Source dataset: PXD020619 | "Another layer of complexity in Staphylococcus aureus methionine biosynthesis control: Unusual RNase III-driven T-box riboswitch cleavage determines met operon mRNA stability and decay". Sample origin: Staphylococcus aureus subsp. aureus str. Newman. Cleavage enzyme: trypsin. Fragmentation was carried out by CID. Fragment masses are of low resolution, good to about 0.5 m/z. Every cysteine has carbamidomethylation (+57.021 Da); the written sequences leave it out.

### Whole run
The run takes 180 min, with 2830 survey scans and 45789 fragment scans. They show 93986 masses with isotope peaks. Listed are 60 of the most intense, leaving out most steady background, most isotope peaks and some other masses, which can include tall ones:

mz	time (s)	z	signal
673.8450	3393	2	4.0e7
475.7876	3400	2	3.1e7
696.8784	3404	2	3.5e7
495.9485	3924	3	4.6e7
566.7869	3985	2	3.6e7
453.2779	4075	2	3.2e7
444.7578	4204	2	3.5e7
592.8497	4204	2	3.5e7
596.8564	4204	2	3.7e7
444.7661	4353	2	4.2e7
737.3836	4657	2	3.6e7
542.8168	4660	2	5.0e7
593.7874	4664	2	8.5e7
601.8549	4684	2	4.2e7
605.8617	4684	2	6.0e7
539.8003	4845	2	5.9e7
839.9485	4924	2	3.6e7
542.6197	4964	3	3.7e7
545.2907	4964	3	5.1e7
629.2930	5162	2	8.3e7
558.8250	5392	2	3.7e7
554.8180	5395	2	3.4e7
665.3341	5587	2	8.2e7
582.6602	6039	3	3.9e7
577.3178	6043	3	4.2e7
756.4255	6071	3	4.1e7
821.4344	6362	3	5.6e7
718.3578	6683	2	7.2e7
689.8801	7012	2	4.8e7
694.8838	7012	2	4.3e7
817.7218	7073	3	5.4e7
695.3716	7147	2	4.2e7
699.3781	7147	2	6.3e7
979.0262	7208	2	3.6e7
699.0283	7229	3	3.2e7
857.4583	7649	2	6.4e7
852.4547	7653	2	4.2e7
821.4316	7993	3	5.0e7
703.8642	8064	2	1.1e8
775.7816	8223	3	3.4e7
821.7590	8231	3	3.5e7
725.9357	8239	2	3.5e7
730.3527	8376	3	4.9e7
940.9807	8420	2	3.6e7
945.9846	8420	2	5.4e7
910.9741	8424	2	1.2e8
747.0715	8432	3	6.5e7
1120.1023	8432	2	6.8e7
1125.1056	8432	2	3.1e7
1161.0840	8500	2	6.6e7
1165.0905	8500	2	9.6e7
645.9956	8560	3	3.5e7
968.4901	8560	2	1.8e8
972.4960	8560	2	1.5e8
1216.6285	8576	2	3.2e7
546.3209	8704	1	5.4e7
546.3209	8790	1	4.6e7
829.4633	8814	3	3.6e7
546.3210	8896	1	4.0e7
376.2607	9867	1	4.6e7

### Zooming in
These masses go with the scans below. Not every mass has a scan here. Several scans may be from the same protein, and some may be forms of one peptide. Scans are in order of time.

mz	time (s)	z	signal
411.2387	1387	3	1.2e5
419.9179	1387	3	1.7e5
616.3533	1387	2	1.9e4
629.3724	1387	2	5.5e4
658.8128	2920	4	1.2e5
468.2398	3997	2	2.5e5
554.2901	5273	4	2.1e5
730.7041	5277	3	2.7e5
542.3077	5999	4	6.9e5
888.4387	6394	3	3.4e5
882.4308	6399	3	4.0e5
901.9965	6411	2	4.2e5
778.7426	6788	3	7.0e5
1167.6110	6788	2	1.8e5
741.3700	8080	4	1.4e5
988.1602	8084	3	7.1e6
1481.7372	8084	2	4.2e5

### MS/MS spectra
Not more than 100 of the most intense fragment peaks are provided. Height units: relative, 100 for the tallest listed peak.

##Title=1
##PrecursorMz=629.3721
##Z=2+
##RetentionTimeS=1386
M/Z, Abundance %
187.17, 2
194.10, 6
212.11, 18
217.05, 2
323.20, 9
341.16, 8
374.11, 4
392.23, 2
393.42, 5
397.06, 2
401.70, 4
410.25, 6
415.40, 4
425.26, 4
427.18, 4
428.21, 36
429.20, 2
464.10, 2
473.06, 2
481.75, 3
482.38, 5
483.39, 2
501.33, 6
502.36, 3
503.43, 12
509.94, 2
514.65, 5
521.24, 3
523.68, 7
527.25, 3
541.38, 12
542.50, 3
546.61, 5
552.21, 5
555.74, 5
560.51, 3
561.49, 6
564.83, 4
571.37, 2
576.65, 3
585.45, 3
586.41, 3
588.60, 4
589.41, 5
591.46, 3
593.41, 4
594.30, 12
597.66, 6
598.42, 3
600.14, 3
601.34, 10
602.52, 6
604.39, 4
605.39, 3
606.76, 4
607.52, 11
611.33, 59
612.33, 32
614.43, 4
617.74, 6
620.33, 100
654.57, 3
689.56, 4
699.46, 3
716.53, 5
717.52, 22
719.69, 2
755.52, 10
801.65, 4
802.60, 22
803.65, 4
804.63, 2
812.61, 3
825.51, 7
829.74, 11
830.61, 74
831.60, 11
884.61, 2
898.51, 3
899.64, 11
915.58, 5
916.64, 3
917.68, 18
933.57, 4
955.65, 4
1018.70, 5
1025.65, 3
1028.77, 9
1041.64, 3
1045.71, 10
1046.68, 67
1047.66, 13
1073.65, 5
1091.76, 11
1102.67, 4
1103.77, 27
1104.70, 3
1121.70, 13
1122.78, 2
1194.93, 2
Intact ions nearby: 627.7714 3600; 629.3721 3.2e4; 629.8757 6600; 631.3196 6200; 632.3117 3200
First choice: R(+10)K(+8)AETLISEGK(+8), 99%
From: Pseudouridine synthase (rluB, A0A0H3K887)
Fragment annotation:
| m/z | ion |
|---|---|
| 212.11 | y(2) |
| 341.16 | y(3) |
| 428.21 | y(4) |
| 541.38 | y(5) |
| 654.57 | y(6) |
| 755.52 | y(7) |
| 884.61 | y(8) |
| 955.65 | y(9) |
| 1091.76 | y(10) |
| 503.43 | b(4) |
| 604.39 | b(5) |
| 717.52 | b(6) |
| 830.61 | b(7) |
| 917.68 | b(8) |
| 1046.68 | b(9) |
| 1103.77 | b(10) |
| 323.20 | y(3)-H2O |
| 410.25 | y(4)-H2O |
| 1073.65 | y(10)-H2O |
| 586.41 | b(5)-H2O |
| 699.46 | b(6)-H2O |
| 812.61 | b(7)-H2O |
| 899.64 | b(8)-H2O |
| 1028.77 | b(9)-H2O |
| 689.56 | a(6) |
| 802.60 | a(7) |
| 1018.70 | a(9) |
| 620.33 | parent-H2O++ |
| 429.20 | y(4) M+1 |
| 542.50 | y(5) M+1 |
| 831.60 | b(7) M+1 |
| 1047.66 | b(9) M+1 |
| 1104.70 | b(10) M+1 |

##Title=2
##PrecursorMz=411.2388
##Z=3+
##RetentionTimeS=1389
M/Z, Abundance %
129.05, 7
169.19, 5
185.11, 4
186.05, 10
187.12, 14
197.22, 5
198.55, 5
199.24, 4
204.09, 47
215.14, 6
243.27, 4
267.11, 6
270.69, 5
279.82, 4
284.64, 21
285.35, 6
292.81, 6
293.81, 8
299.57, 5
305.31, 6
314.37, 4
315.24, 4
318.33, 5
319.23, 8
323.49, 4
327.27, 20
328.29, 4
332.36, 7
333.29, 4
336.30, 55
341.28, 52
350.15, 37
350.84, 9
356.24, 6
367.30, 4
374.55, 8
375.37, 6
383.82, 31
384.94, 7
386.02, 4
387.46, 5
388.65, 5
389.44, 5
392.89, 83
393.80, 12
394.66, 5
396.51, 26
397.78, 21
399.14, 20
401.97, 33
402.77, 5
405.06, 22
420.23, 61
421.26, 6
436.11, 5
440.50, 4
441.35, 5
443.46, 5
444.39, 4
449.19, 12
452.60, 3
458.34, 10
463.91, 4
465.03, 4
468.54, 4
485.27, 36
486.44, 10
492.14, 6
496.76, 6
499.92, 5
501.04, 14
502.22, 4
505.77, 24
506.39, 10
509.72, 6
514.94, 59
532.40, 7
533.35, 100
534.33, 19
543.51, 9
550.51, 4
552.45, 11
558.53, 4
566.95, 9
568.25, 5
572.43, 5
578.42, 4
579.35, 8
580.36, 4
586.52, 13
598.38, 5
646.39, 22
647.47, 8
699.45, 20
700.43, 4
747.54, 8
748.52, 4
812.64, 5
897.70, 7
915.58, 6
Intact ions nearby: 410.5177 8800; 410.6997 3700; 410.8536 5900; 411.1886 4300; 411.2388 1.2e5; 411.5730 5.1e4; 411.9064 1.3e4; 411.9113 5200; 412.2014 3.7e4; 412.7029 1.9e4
First choice: RKAETLISEGK, 99%
From: Pseudouridine synthase (rluB, A0A0H3K887)
Fragment annotation:
| m/z | ion |
|---|---|
| 204.09 | y(2) |
| 420.23 | y(4) |
| 533.35 | y(5) |
| 646.39 | y(6) |
| 747.54 | y(7) |
| 374.55 | y(7)++ |
| 356.24 | b(3) |
| 485.27 | b(4) |
| 699.45 | b(6) |
| 350.15 | b(6)++ |
| 514.94 | b(9)++ |
| 543.51 | b(10)++ |
| 186.05 | y(2)-H2O |
| 187.12 | y(2)-NH3 |
| 284.64 | b(5)-H2O++ |
| 341.28 | b(6)-H2O++ |
| 397.78 | b(7)-H2O++ |
| 505.77 | b(9)-H2O++ |
| 421.26 | y(4) M+1 |
| 486.44 | b(4) M+1 |
| 534.33 | y(5) M+1 |
| 647.47 | y(6) M+1 |
| 700.43 | b(6) M+1 |
| 748.52 | y(7) M+1 |

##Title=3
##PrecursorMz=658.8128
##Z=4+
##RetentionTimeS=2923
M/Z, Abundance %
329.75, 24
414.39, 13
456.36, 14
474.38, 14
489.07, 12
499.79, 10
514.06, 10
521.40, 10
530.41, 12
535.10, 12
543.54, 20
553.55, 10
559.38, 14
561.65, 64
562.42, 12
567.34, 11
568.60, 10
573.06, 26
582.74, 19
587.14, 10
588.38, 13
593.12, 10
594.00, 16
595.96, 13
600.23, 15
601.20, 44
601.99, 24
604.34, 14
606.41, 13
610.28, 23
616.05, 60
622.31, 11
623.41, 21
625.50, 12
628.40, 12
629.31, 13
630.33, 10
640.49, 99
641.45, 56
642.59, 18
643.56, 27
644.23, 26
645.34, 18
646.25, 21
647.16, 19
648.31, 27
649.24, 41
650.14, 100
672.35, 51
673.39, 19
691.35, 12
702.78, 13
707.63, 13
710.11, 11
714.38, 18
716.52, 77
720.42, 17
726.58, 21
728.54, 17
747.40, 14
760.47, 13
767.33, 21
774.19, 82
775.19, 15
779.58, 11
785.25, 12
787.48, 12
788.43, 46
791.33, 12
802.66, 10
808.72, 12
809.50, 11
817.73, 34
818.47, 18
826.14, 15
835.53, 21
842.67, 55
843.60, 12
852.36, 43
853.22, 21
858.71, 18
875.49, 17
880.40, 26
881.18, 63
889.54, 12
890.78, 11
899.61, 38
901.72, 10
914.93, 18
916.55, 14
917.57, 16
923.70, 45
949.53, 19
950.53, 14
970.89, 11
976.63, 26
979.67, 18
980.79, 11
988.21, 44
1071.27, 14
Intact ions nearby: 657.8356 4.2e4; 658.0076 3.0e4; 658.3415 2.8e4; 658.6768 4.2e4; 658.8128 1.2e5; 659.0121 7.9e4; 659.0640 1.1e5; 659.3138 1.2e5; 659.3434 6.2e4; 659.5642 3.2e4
First choice: RAVESEYNHDERTEEEPSVLSR, 99%
From: Uncharacterized protein (NWMN_0969, A0A0H3KFQ4)
Fragment annotation:
| m/z | ion |
|---|---|
| 474.38 | y(4) |
| 787.48 | y(7) |
| 916.55 | y(8) |
| 716.52 | y(12)++ |
| 774.19 | y(13)++ |
| 842.67 | y(14)++ |
| 899.61 | y(15)++ |
| 672.35 | b(6) |
| 835.53 | b(7) |
| 949.53 | b(8) |
| 601.20 | b(10)++ |
| 923.70 | b(15)++ |
| 616.05 | b(15)+++ |
| 988.21 | b(16)++ |
| 456.36 | b(4) or y(4)-H2O |
| 673.39 | b(6) M+1 |
| 950.53 | b(8) M+1 |

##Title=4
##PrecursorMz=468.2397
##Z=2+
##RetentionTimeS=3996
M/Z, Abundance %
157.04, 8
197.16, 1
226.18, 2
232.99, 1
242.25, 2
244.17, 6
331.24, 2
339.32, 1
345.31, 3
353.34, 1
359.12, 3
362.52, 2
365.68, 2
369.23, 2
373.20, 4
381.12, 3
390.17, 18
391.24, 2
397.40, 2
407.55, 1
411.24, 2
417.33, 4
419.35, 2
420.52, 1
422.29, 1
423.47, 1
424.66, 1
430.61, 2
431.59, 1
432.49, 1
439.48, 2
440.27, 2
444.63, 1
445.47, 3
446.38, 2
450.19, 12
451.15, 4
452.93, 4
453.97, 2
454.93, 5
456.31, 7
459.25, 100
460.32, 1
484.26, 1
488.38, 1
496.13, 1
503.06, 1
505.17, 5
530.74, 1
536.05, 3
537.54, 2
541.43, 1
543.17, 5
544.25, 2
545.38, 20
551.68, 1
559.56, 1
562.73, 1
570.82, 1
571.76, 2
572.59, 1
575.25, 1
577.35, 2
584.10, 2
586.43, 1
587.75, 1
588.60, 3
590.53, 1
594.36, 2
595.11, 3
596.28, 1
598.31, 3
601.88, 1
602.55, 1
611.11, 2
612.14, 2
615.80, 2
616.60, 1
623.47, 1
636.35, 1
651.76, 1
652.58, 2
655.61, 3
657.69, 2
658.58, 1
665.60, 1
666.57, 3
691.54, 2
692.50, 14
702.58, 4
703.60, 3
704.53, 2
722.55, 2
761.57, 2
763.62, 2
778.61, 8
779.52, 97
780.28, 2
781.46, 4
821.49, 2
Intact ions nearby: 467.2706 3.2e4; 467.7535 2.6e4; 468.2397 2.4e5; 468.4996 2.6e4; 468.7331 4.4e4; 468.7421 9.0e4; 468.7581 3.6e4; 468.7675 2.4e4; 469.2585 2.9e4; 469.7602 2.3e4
First choice: GVSFGEGFK(+8), 99%
From: Chorismate synthase (aroC, A6QH17)
Fragment annotation:
| m/z | ion |
|---|---|
| 545.38 | y(5) |
| 692.50 | y(6) |
| 779.52 | y(7) |
| 390.17 | y(7)++ |
| 157.04 | b(2) |
| 244.17 | b(3) |
| 781.46 | b(8) |
| 373.20 | b(4)-H2O |
| 459.25 | parent-H2O++ |

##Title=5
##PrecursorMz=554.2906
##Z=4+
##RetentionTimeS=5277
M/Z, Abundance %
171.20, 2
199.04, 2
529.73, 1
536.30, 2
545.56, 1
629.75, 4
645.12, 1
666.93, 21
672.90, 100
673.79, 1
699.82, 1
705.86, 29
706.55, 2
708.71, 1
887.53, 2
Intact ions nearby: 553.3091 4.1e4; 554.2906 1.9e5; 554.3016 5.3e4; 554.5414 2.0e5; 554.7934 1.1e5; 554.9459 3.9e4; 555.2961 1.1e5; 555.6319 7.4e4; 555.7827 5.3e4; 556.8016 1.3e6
First choice: VVEIGGIK(+8)DK(+8)DFYDSETFK(+8), 60%
From: Chorismate synthase (aroC, A6QH17), if the peptide is right
Fragment annotation:
| m/z | ion |
|---|---|
| 629.75 | y(16)+++ |
| 672.90 | y(17)+++ |
| 666.93 | y(17)-H2O+++ |
| 705.86 | y(11)++ or y(18)+++ |

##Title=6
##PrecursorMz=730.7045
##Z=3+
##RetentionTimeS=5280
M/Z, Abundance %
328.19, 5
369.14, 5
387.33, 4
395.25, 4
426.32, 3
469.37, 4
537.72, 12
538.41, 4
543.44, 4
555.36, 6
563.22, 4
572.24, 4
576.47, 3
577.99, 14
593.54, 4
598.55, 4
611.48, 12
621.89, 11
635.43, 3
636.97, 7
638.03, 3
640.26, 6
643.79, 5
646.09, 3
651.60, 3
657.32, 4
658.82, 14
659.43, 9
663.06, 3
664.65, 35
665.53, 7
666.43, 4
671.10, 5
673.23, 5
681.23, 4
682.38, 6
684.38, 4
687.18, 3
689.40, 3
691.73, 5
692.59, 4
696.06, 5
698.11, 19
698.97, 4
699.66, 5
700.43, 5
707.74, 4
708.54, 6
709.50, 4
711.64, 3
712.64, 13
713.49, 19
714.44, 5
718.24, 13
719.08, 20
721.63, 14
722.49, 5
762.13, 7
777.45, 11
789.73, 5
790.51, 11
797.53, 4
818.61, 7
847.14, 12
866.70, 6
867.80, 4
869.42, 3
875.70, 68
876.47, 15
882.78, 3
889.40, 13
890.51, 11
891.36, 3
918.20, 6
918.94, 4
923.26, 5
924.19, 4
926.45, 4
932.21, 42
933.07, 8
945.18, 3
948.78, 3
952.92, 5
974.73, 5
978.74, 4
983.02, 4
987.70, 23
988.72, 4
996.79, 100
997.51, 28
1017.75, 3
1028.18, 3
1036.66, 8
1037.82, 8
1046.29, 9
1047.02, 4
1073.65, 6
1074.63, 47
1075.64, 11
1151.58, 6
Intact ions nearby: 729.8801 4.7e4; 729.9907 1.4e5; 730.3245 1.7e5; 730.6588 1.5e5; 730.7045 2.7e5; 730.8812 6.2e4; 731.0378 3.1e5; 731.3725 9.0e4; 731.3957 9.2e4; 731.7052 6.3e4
First choice: VVEIGGIKDKDFYDSETFK, 99%
From: Chorismate synthase (aroC, A6QH17)
Fragment annotation:
| m/z | ion |
|---|---|
| 395.25 | y(3) |
| 611.48 | y(5) |
| 889.40 | y(7) |
| 1151.58 | y(9) |
| 698.11 | y(11)++ |
| 847.14 | y(14)++ |
| 875.70 | y(15)++ |
| 932.21 | y(16)++ |
| 621.89 | y(16)+++ |
| 996.79 | y(17)++ |
| 664.65 | y(17)+++ |
| 1046.29 | y(18)++ |
| 328.19 | b(3) |
| 555.36 | b(6) |
| 577.99 | b(11)++ |
| 790.51 | b(14)++ |
| 987.70 | y(17)-H2O++ |

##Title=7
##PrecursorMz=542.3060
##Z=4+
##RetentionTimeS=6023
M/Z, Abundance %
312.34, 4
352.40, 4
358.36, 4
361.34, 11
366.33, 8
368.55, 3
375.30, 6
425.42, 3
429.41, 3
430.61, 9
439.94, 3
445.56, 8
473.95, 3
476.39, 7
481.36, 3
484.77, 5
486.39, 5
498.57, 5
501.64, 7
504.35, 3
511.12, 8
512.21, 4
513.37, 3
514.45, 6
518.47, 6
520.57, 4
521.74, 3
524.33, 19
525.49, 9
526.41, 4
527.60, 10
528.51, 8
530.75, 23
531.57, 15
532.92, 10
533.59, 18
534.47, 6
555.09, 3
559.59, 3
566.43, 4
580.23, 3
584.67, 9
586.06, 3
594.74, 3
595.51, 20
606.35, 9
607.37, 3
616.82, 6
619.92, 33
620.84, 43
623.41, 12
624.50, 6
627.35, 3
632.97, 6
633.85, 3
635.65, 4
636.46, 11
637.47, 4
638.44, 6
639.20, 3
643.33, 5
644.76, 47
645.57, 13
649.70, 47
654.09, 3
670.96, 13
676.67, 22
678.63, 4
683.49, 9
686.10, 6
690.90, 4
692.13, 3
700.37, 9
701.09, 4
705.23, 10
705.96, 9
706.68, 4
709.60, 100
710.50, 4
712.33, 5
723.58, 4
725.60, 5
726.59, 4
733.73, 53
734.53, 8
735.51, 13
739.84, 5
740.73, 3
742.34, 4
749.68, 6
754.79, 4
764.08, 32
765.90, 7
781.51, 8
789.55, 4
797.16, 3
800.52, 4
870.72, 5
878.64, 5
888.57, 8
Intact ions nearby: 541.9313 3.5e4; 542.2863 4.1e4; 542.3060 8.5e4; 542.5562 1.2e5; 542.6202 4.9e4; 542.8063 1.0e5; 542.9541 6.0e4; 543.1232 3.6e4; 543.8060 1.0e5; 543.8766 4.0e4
First choice: VK(+8)PSDTIEVEGIK(+8)IELEDK(+8), 98%
From: Pseudouridine synthase (rluB, A0A0H3K887)
Fragment annotation:
| m/z | ion |
|---|---|
| 530.75 | y(9)++ |
| 595.51 | y(10)++ |
| 709.60 | y(12)++ |
| 511.12 | y(13)+++ |
| 623.41 | y(5)-H2O |
| 644.76 | y(11)++ or y(17)+++ |
| 624.50 | y(5)-H2O M+1 |

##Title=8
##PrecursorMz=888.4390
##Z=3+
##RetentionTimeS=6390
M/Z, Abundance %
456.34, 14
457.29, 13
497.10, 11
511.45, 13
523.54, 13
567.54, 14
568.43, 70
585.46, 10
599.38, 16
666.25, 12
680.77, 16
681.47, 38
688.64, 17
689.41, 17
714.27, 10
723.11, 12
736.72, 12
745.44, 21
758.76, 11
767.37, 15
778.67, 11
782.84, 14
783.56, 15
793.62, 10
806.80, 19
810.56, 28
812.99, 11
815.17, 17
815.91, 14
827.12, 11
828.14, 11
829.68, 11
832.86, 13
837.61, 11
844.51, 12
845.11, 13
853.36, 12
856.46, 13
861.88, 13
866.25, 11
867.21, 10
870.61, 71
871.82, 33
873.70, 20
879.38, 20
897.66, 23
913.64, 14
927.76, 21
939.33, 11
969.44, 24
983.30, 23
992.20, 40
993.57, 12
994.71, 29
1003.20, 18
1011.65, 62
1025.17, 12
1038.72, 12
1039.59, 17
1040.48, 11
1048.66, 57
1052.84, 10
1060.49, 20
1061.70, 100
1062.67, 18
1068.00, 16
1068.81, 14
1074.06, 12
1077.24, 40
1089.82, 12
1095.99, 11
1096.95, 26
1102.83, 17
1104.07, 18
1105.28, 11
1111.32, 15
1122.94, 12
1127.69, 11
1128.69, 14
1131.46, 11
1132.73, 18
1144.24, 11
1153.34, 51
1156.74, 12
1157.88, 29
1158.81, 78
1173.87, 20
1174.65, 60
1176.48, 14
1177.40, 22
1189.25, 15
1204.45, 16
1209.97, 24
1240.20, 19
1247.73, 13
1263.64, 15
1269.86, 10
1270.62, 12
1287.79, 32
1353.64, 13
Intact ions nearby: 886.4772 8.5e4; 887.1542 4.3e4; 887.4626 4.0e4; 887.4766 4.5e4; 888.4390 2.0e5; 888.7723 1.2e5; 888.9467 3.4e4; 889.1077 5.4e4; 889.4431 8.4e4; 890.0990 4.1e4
First choice: AAEK(+8)PGSEIQDEILYNSEIGYYR(+10), 99%
From: Chorismate synthase (aroC, A6QH17)
Fragment annotation:
| m/z | ion |
|---|---|
| 511.45 | y(3) |
| 568.43 | y(4) |
| 681.47 | y(5) |
| 810.56 | y(6) |
| 897.66 | y(7) |
| 1011.65 | y(8) |
| 1174.65 | y(9) |
| 1287.79 | y(10) |
| 1128.69 | y(19)++ |
| 1263.64 | b(12) |
| 827.12 | b(15)++ |
| 927.76 | b(17)++ |
| 992.20 | b(18)++ |
| 1048.66 | b(19)++ |
| 1077.24 | b(20)++ |
| 1158.81 | b(21)++ |
| 1240.20 | b(22)++ |
| 993.57 | y(8)-H2O |

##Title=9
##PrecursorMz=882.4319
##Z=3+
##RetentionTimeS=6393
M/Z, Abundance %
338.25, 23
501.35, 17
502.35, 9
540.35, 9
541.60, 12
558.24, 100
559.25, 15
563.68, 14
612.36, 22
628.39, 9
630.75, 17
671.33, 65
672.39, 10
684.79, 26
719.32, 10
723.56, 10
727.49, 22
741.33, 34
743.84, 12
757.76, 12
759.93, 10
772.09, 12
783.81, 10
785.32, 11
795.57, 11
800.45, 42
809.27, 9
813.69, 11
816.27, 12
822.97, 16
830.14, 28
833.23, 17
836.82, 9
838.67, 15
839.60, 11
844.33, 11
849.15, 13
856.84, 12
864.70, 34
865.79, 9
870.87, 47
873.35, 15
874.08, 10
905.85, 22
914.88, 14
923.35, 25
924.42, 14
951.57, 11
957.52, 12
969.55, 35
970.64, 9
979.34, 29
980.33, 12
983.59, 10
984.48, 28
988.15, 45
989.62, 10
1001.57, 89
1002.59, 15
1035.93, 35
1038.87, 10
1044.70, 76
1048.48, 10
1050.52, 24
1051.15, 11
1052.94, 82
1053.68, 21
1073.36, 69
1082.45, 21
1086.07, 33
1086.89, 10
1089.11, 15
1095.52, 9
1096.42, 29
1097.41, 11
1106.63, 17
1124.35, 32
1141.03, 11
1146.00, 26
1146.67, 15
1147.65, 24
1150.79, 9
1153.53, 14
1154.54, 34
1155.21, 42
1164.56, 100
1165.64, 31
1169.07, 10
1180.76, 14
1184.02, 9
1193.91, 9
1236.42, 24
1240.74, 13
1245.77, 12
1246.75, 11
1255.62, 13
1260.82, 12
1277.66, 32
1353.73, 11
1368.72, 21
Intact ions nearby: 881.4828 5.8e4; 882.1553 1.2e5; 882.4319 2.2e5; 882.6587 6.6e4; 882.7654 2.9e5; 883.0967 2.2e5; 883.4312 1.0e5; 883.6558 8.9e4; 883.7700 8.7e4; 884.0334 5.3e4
First choice: AAEKPGSEIQDEILYNSEIGYYR, 99%
From: Chorismate synthase (aroC, A6QH17)
Fragment annotation:
| m/z | ion |
|---|---|
| 338.25 | y(2) |
| 558.24 | y(4) |
| 671.33 | y(5) |
| 800.45 | y(6) |
| 1001.57 | y(8) |
| 1164.56 | y(9) |
| 1277.66 | y(10) |
| 1255.62 | b(12) |
| 628.39 | b(12)++ |
| 1368.72 | b(13) |
| 684.79 | b(13)++ |
| 741.33 | b(14)++ |
| 822.97 | b(15)++ |
| 988.15 | b(18)++ |
| 1044.70 | b(19)++ |
| 1073.36 | b(20)++ |
| 1154.54 | b(21)++ |
| 984.48 | y(8)-NH3 |
| 501.35 | y(3) or y(8)++ |
| 559.25 | y(4) M+1 |
| 672.39 | y(5) M+1 |
| 1002.59 | y(8) M+1 |
| 1165.64 | y(9) M+1 |

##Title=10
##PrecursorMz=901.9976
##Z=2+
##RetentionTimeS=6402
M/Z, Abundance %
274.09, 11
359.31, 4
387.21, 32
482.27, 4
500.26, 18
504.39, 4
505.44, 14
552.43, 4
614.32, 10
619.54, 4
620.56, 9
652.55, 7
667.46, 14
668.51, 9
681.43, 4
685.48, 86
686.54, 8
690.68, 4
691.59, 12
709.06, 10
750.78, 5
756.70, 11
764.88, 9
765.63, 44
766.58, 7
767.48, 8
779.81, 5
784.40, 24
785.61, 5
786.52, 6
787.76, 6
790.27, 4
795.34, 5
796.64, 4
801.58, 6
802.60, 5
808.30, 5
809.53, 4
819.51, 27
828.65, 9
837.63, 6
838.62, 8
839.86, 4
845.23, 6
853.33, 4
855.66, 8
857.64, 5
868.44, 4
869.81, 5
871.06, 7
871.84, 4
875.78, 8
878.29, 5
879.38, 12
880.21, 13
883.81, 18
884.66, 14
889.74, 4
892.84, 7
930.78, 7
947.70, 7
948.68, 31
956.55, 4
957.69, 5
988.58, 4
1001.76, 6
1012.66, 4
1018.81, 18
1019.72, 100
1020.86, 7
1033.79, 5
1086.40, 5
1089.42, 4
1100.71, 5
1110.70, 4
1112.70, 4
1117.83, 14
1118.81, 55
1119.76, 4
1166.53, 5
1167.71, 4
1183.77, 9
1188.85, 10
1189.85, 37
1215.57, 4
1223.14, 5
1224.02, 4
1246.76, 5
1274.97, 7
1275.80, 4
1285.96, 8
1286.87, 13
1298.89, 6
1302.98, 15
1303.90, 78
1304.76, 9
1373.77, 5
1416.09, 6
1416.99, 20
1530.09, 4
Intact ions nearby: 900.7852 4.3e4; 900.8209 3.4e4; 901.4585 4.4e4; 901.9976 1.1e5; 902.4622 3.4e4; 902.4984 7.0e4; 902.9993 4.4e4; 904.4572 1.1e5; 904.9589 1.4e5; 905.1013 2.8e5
First choice: unassigned

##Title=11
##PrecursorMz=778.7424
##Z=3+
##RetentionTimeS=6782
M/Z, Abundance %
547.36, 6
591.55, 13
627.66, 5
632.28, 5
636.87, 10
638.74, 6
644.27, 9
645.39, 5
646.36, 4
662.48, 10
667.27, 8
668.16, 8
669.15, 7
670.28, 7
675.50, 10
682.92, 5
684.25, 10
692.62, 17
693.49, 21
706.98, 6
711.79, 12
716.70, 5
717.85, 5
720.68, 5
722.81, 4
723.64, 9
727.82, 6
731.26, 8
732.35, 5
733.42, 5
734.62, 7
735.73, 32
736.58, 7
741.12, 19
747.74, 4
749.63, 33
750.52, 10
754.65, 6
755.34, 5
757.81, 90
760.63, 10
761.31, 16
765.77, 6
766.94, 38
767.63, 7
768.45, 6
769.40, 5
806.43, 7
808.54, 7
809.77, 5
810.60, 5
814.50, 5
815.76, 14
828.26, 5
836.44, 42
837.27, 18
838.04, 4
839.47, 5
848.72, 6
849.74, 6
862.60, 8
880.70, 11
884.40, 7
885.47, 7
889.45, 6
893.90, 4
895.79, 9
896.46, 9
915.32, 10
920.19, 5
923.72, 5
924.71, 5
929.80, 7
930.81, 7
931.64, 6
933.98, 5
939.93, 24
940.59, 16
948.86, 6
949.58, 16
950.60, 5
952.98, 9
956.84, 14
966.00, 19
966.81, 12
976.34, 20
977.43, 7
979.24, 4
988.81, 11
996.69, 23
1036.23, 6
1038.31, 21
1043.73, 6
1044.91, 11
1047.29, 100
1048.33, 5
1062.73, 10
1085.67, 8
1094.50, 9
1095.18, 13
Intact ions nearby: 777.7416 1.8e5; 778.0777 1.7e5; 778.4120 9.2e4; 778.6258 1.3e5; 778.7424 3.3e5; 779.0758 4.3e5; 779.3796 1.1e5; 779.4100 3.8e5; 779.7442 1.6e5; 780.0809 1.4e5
First choice: LQTLSDDEKLELLSSDGMLVK, 99%
From: Uncharacterized protein (NWMN_0775, A0A0H3KF92)
Fragment annotation:
| m/z | ion |
|---|---|
| 547.36 | y(5) |
| 662.48 | y(6) |
| 749.63 | y(7) |
| 836.44 | y(8) |
| 949.58 | y(9) |
| 1062.73 | y(10) |
| 896.46 | y(16)++ |
| 939.93 | y(17)++ |
| 996.69 | y(18)++ |
| 1047.29 | y(19)++ |
| 636.87 | b(11)++ |
| 693.49 | b(12)++ |
| 988.81 | b(18)++ |
| 750.52 | y(7) M+1 |
| 950.60 | y(9) M+1 |

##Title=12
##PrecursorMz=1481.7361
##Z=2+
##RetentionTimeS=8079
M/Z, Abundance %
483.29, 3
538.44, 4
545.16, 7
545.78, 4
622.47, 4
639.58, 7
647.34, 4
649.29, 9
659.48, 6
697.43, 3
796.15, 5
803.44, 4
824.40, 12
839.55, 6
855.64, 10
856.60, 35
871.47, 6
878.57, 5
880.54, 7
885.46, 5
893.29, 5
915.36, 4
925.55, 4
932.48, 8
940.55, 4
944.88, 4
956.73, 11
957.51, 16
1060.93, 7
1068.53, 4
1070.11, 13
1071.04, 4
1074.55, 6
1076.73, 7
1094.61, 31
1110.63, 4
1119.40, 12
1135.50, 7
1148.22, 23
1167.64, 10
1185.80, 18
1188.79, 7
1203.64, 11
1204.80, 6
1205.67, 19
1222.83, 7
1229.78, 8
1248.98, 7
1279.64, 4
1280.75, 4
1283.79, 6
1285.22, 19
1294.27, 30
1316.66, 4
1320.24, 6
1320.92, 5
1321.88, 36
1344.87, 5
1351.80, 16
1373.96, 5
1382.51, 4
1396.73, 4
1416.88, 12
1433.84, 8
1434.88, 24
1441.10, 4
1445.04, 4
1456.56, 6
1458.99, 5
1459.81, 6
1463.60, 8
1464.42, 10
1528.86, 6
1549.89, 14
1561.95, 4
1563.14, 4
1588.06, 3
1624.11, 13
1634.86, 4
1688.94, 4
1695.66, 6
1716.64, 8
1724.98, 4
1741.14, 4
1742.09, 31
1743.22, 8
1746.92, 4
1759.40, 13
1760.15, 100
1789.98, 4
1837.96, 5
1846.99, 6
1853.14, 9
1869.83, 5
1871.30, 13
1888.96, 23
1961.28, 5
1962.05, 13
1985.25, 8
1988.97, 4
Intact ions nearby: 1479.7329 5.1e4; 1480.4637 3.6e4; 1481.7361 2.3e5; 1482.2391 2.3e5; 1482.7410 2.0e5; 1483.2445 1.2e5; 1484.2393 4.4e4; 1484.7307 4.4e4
First choice: FLDEYGVSYEPIDIVQHTPTINEFK(+8), 99%
From: Uncharacterized protein (NWMN_0775, A0A0H3KF92)
Fragment annotation:
| m/z | ion |
|---|---|
| 545.16 | y(4) |
| 856.60 | y(7) |
| 957.51 | y(8) |
| 1094.61 | y(9) |
| 1222.83 | y(10) |
| 1321.88 | y(11) |
| 1434.88 | y(12) |
| 1549.89 | y(13) |
| 1760.15 | y(15) |
| 880.54 | y(15)++ |
| 1888.96 | y(16) |
| 1070.11 | y(18)++ |
| 1148.22 | y(20)++ |
| 1229.78 | y(21)++ |
| 1294.27 | y(22)++ |
| 1351.80 | y(23)++ |
| 824.40 | b(7) |
| 1074.55 | b(9) |
| 1203.64 | b(10) |
| 1528.86 | b(13) |
| 839.55 | y(7)-NH3 |
| 940.55 | y(8)-NH3 |
| 1076.73 | y(9)-H2O |
| 1205.67 | y(10)-NH3 |
| 1416.88 | y(12)-H2O |
| 1285.22 | y(22)-H2O++ |
| 1185.80 | b(10)-H2O |
| 1988.97 | b(17)-NH3 |
| 697.43 | a(6) |

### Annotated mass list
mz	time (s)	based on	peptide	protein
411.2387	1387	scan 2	RKAETLISEGK	rluB
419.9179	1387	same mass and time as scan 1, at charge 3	R(+10)K(+8)AETLISEGK(+8)	rluB
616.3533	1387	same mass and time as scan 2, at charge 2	RKAETLISEGK	rluB
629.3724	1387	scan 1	R(+10)K(+8)AETLISEGK(+8)	rluB
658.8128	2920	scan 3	RAVESEYNHDERTEEEPSVLSR	Uncharacterized protein (A0A0H3KFQ4)
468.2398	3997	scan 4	GVSFGEGFK(+8)	aroC
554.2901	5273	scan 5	VVEIGGIK(+8)DK(+8)DFYDSETFK(+8) (uncertain)	aroC, if the peptide is right
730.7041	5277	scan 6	VVEIGGIKDKDFYDSETFK	aroC
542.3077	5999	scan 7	VK(+8)PSDTIEVEGIK(+8)IELEDK(+8)	rluB
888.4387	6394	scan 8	AAEK(+8)PGSEIQDEILYNSEIGYYR(+10)	aroC
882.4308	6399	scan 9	AAEKPGSEIQDEILYNSEIGYYR	aroC
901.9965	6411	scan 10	unassigned	-
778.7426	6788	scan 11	LQTLSDDEKLELLSSDGMLVK	Uncharacterized protein (A0A0H3KF92)
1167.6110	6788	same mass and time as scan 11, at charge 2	LQTLSDDEKLELLSSDGMLVK	Uncharacterized protein (A0A0H3KF92)
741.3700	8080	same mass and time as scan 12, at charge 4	FLDEYGVSYEPIDIVQHTPTINEFK(+8)	Uncharacterized protein (A0A0H3KF92)
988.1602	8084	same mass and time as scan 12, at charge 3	FLDEYGVSYEPIDIVQHTPTINEFK(+8)	Uncharacterized protein (A0A0H3KF92)
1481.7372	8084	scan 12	FLDEYGVSYEPIDIVQHTPTINEFK(+8)	Uncharacterized protein (A0A0H3KF92)

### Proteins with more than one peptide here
- Scans 1, 2 and 7: 2 peptides of Pseudouridine synthase (rluB, A0A0H3K887). These scans cover residues 21-31 and 46-64 of its 245 residues.
- Scans 4, 6, 8 and 9: 3 peptides of Chorismate synthase (aroC, A6QH17). These scans cover residues 163-181 and 255-286 of its 388 residues. Scan 5 may belong here too.
- Scans 11 and 12: 2 peptides of Uncharacterized protein (NWMN_0775, A0A0H3KF92). These scans cover residues 19-43 and 73-93 of its 118 residues.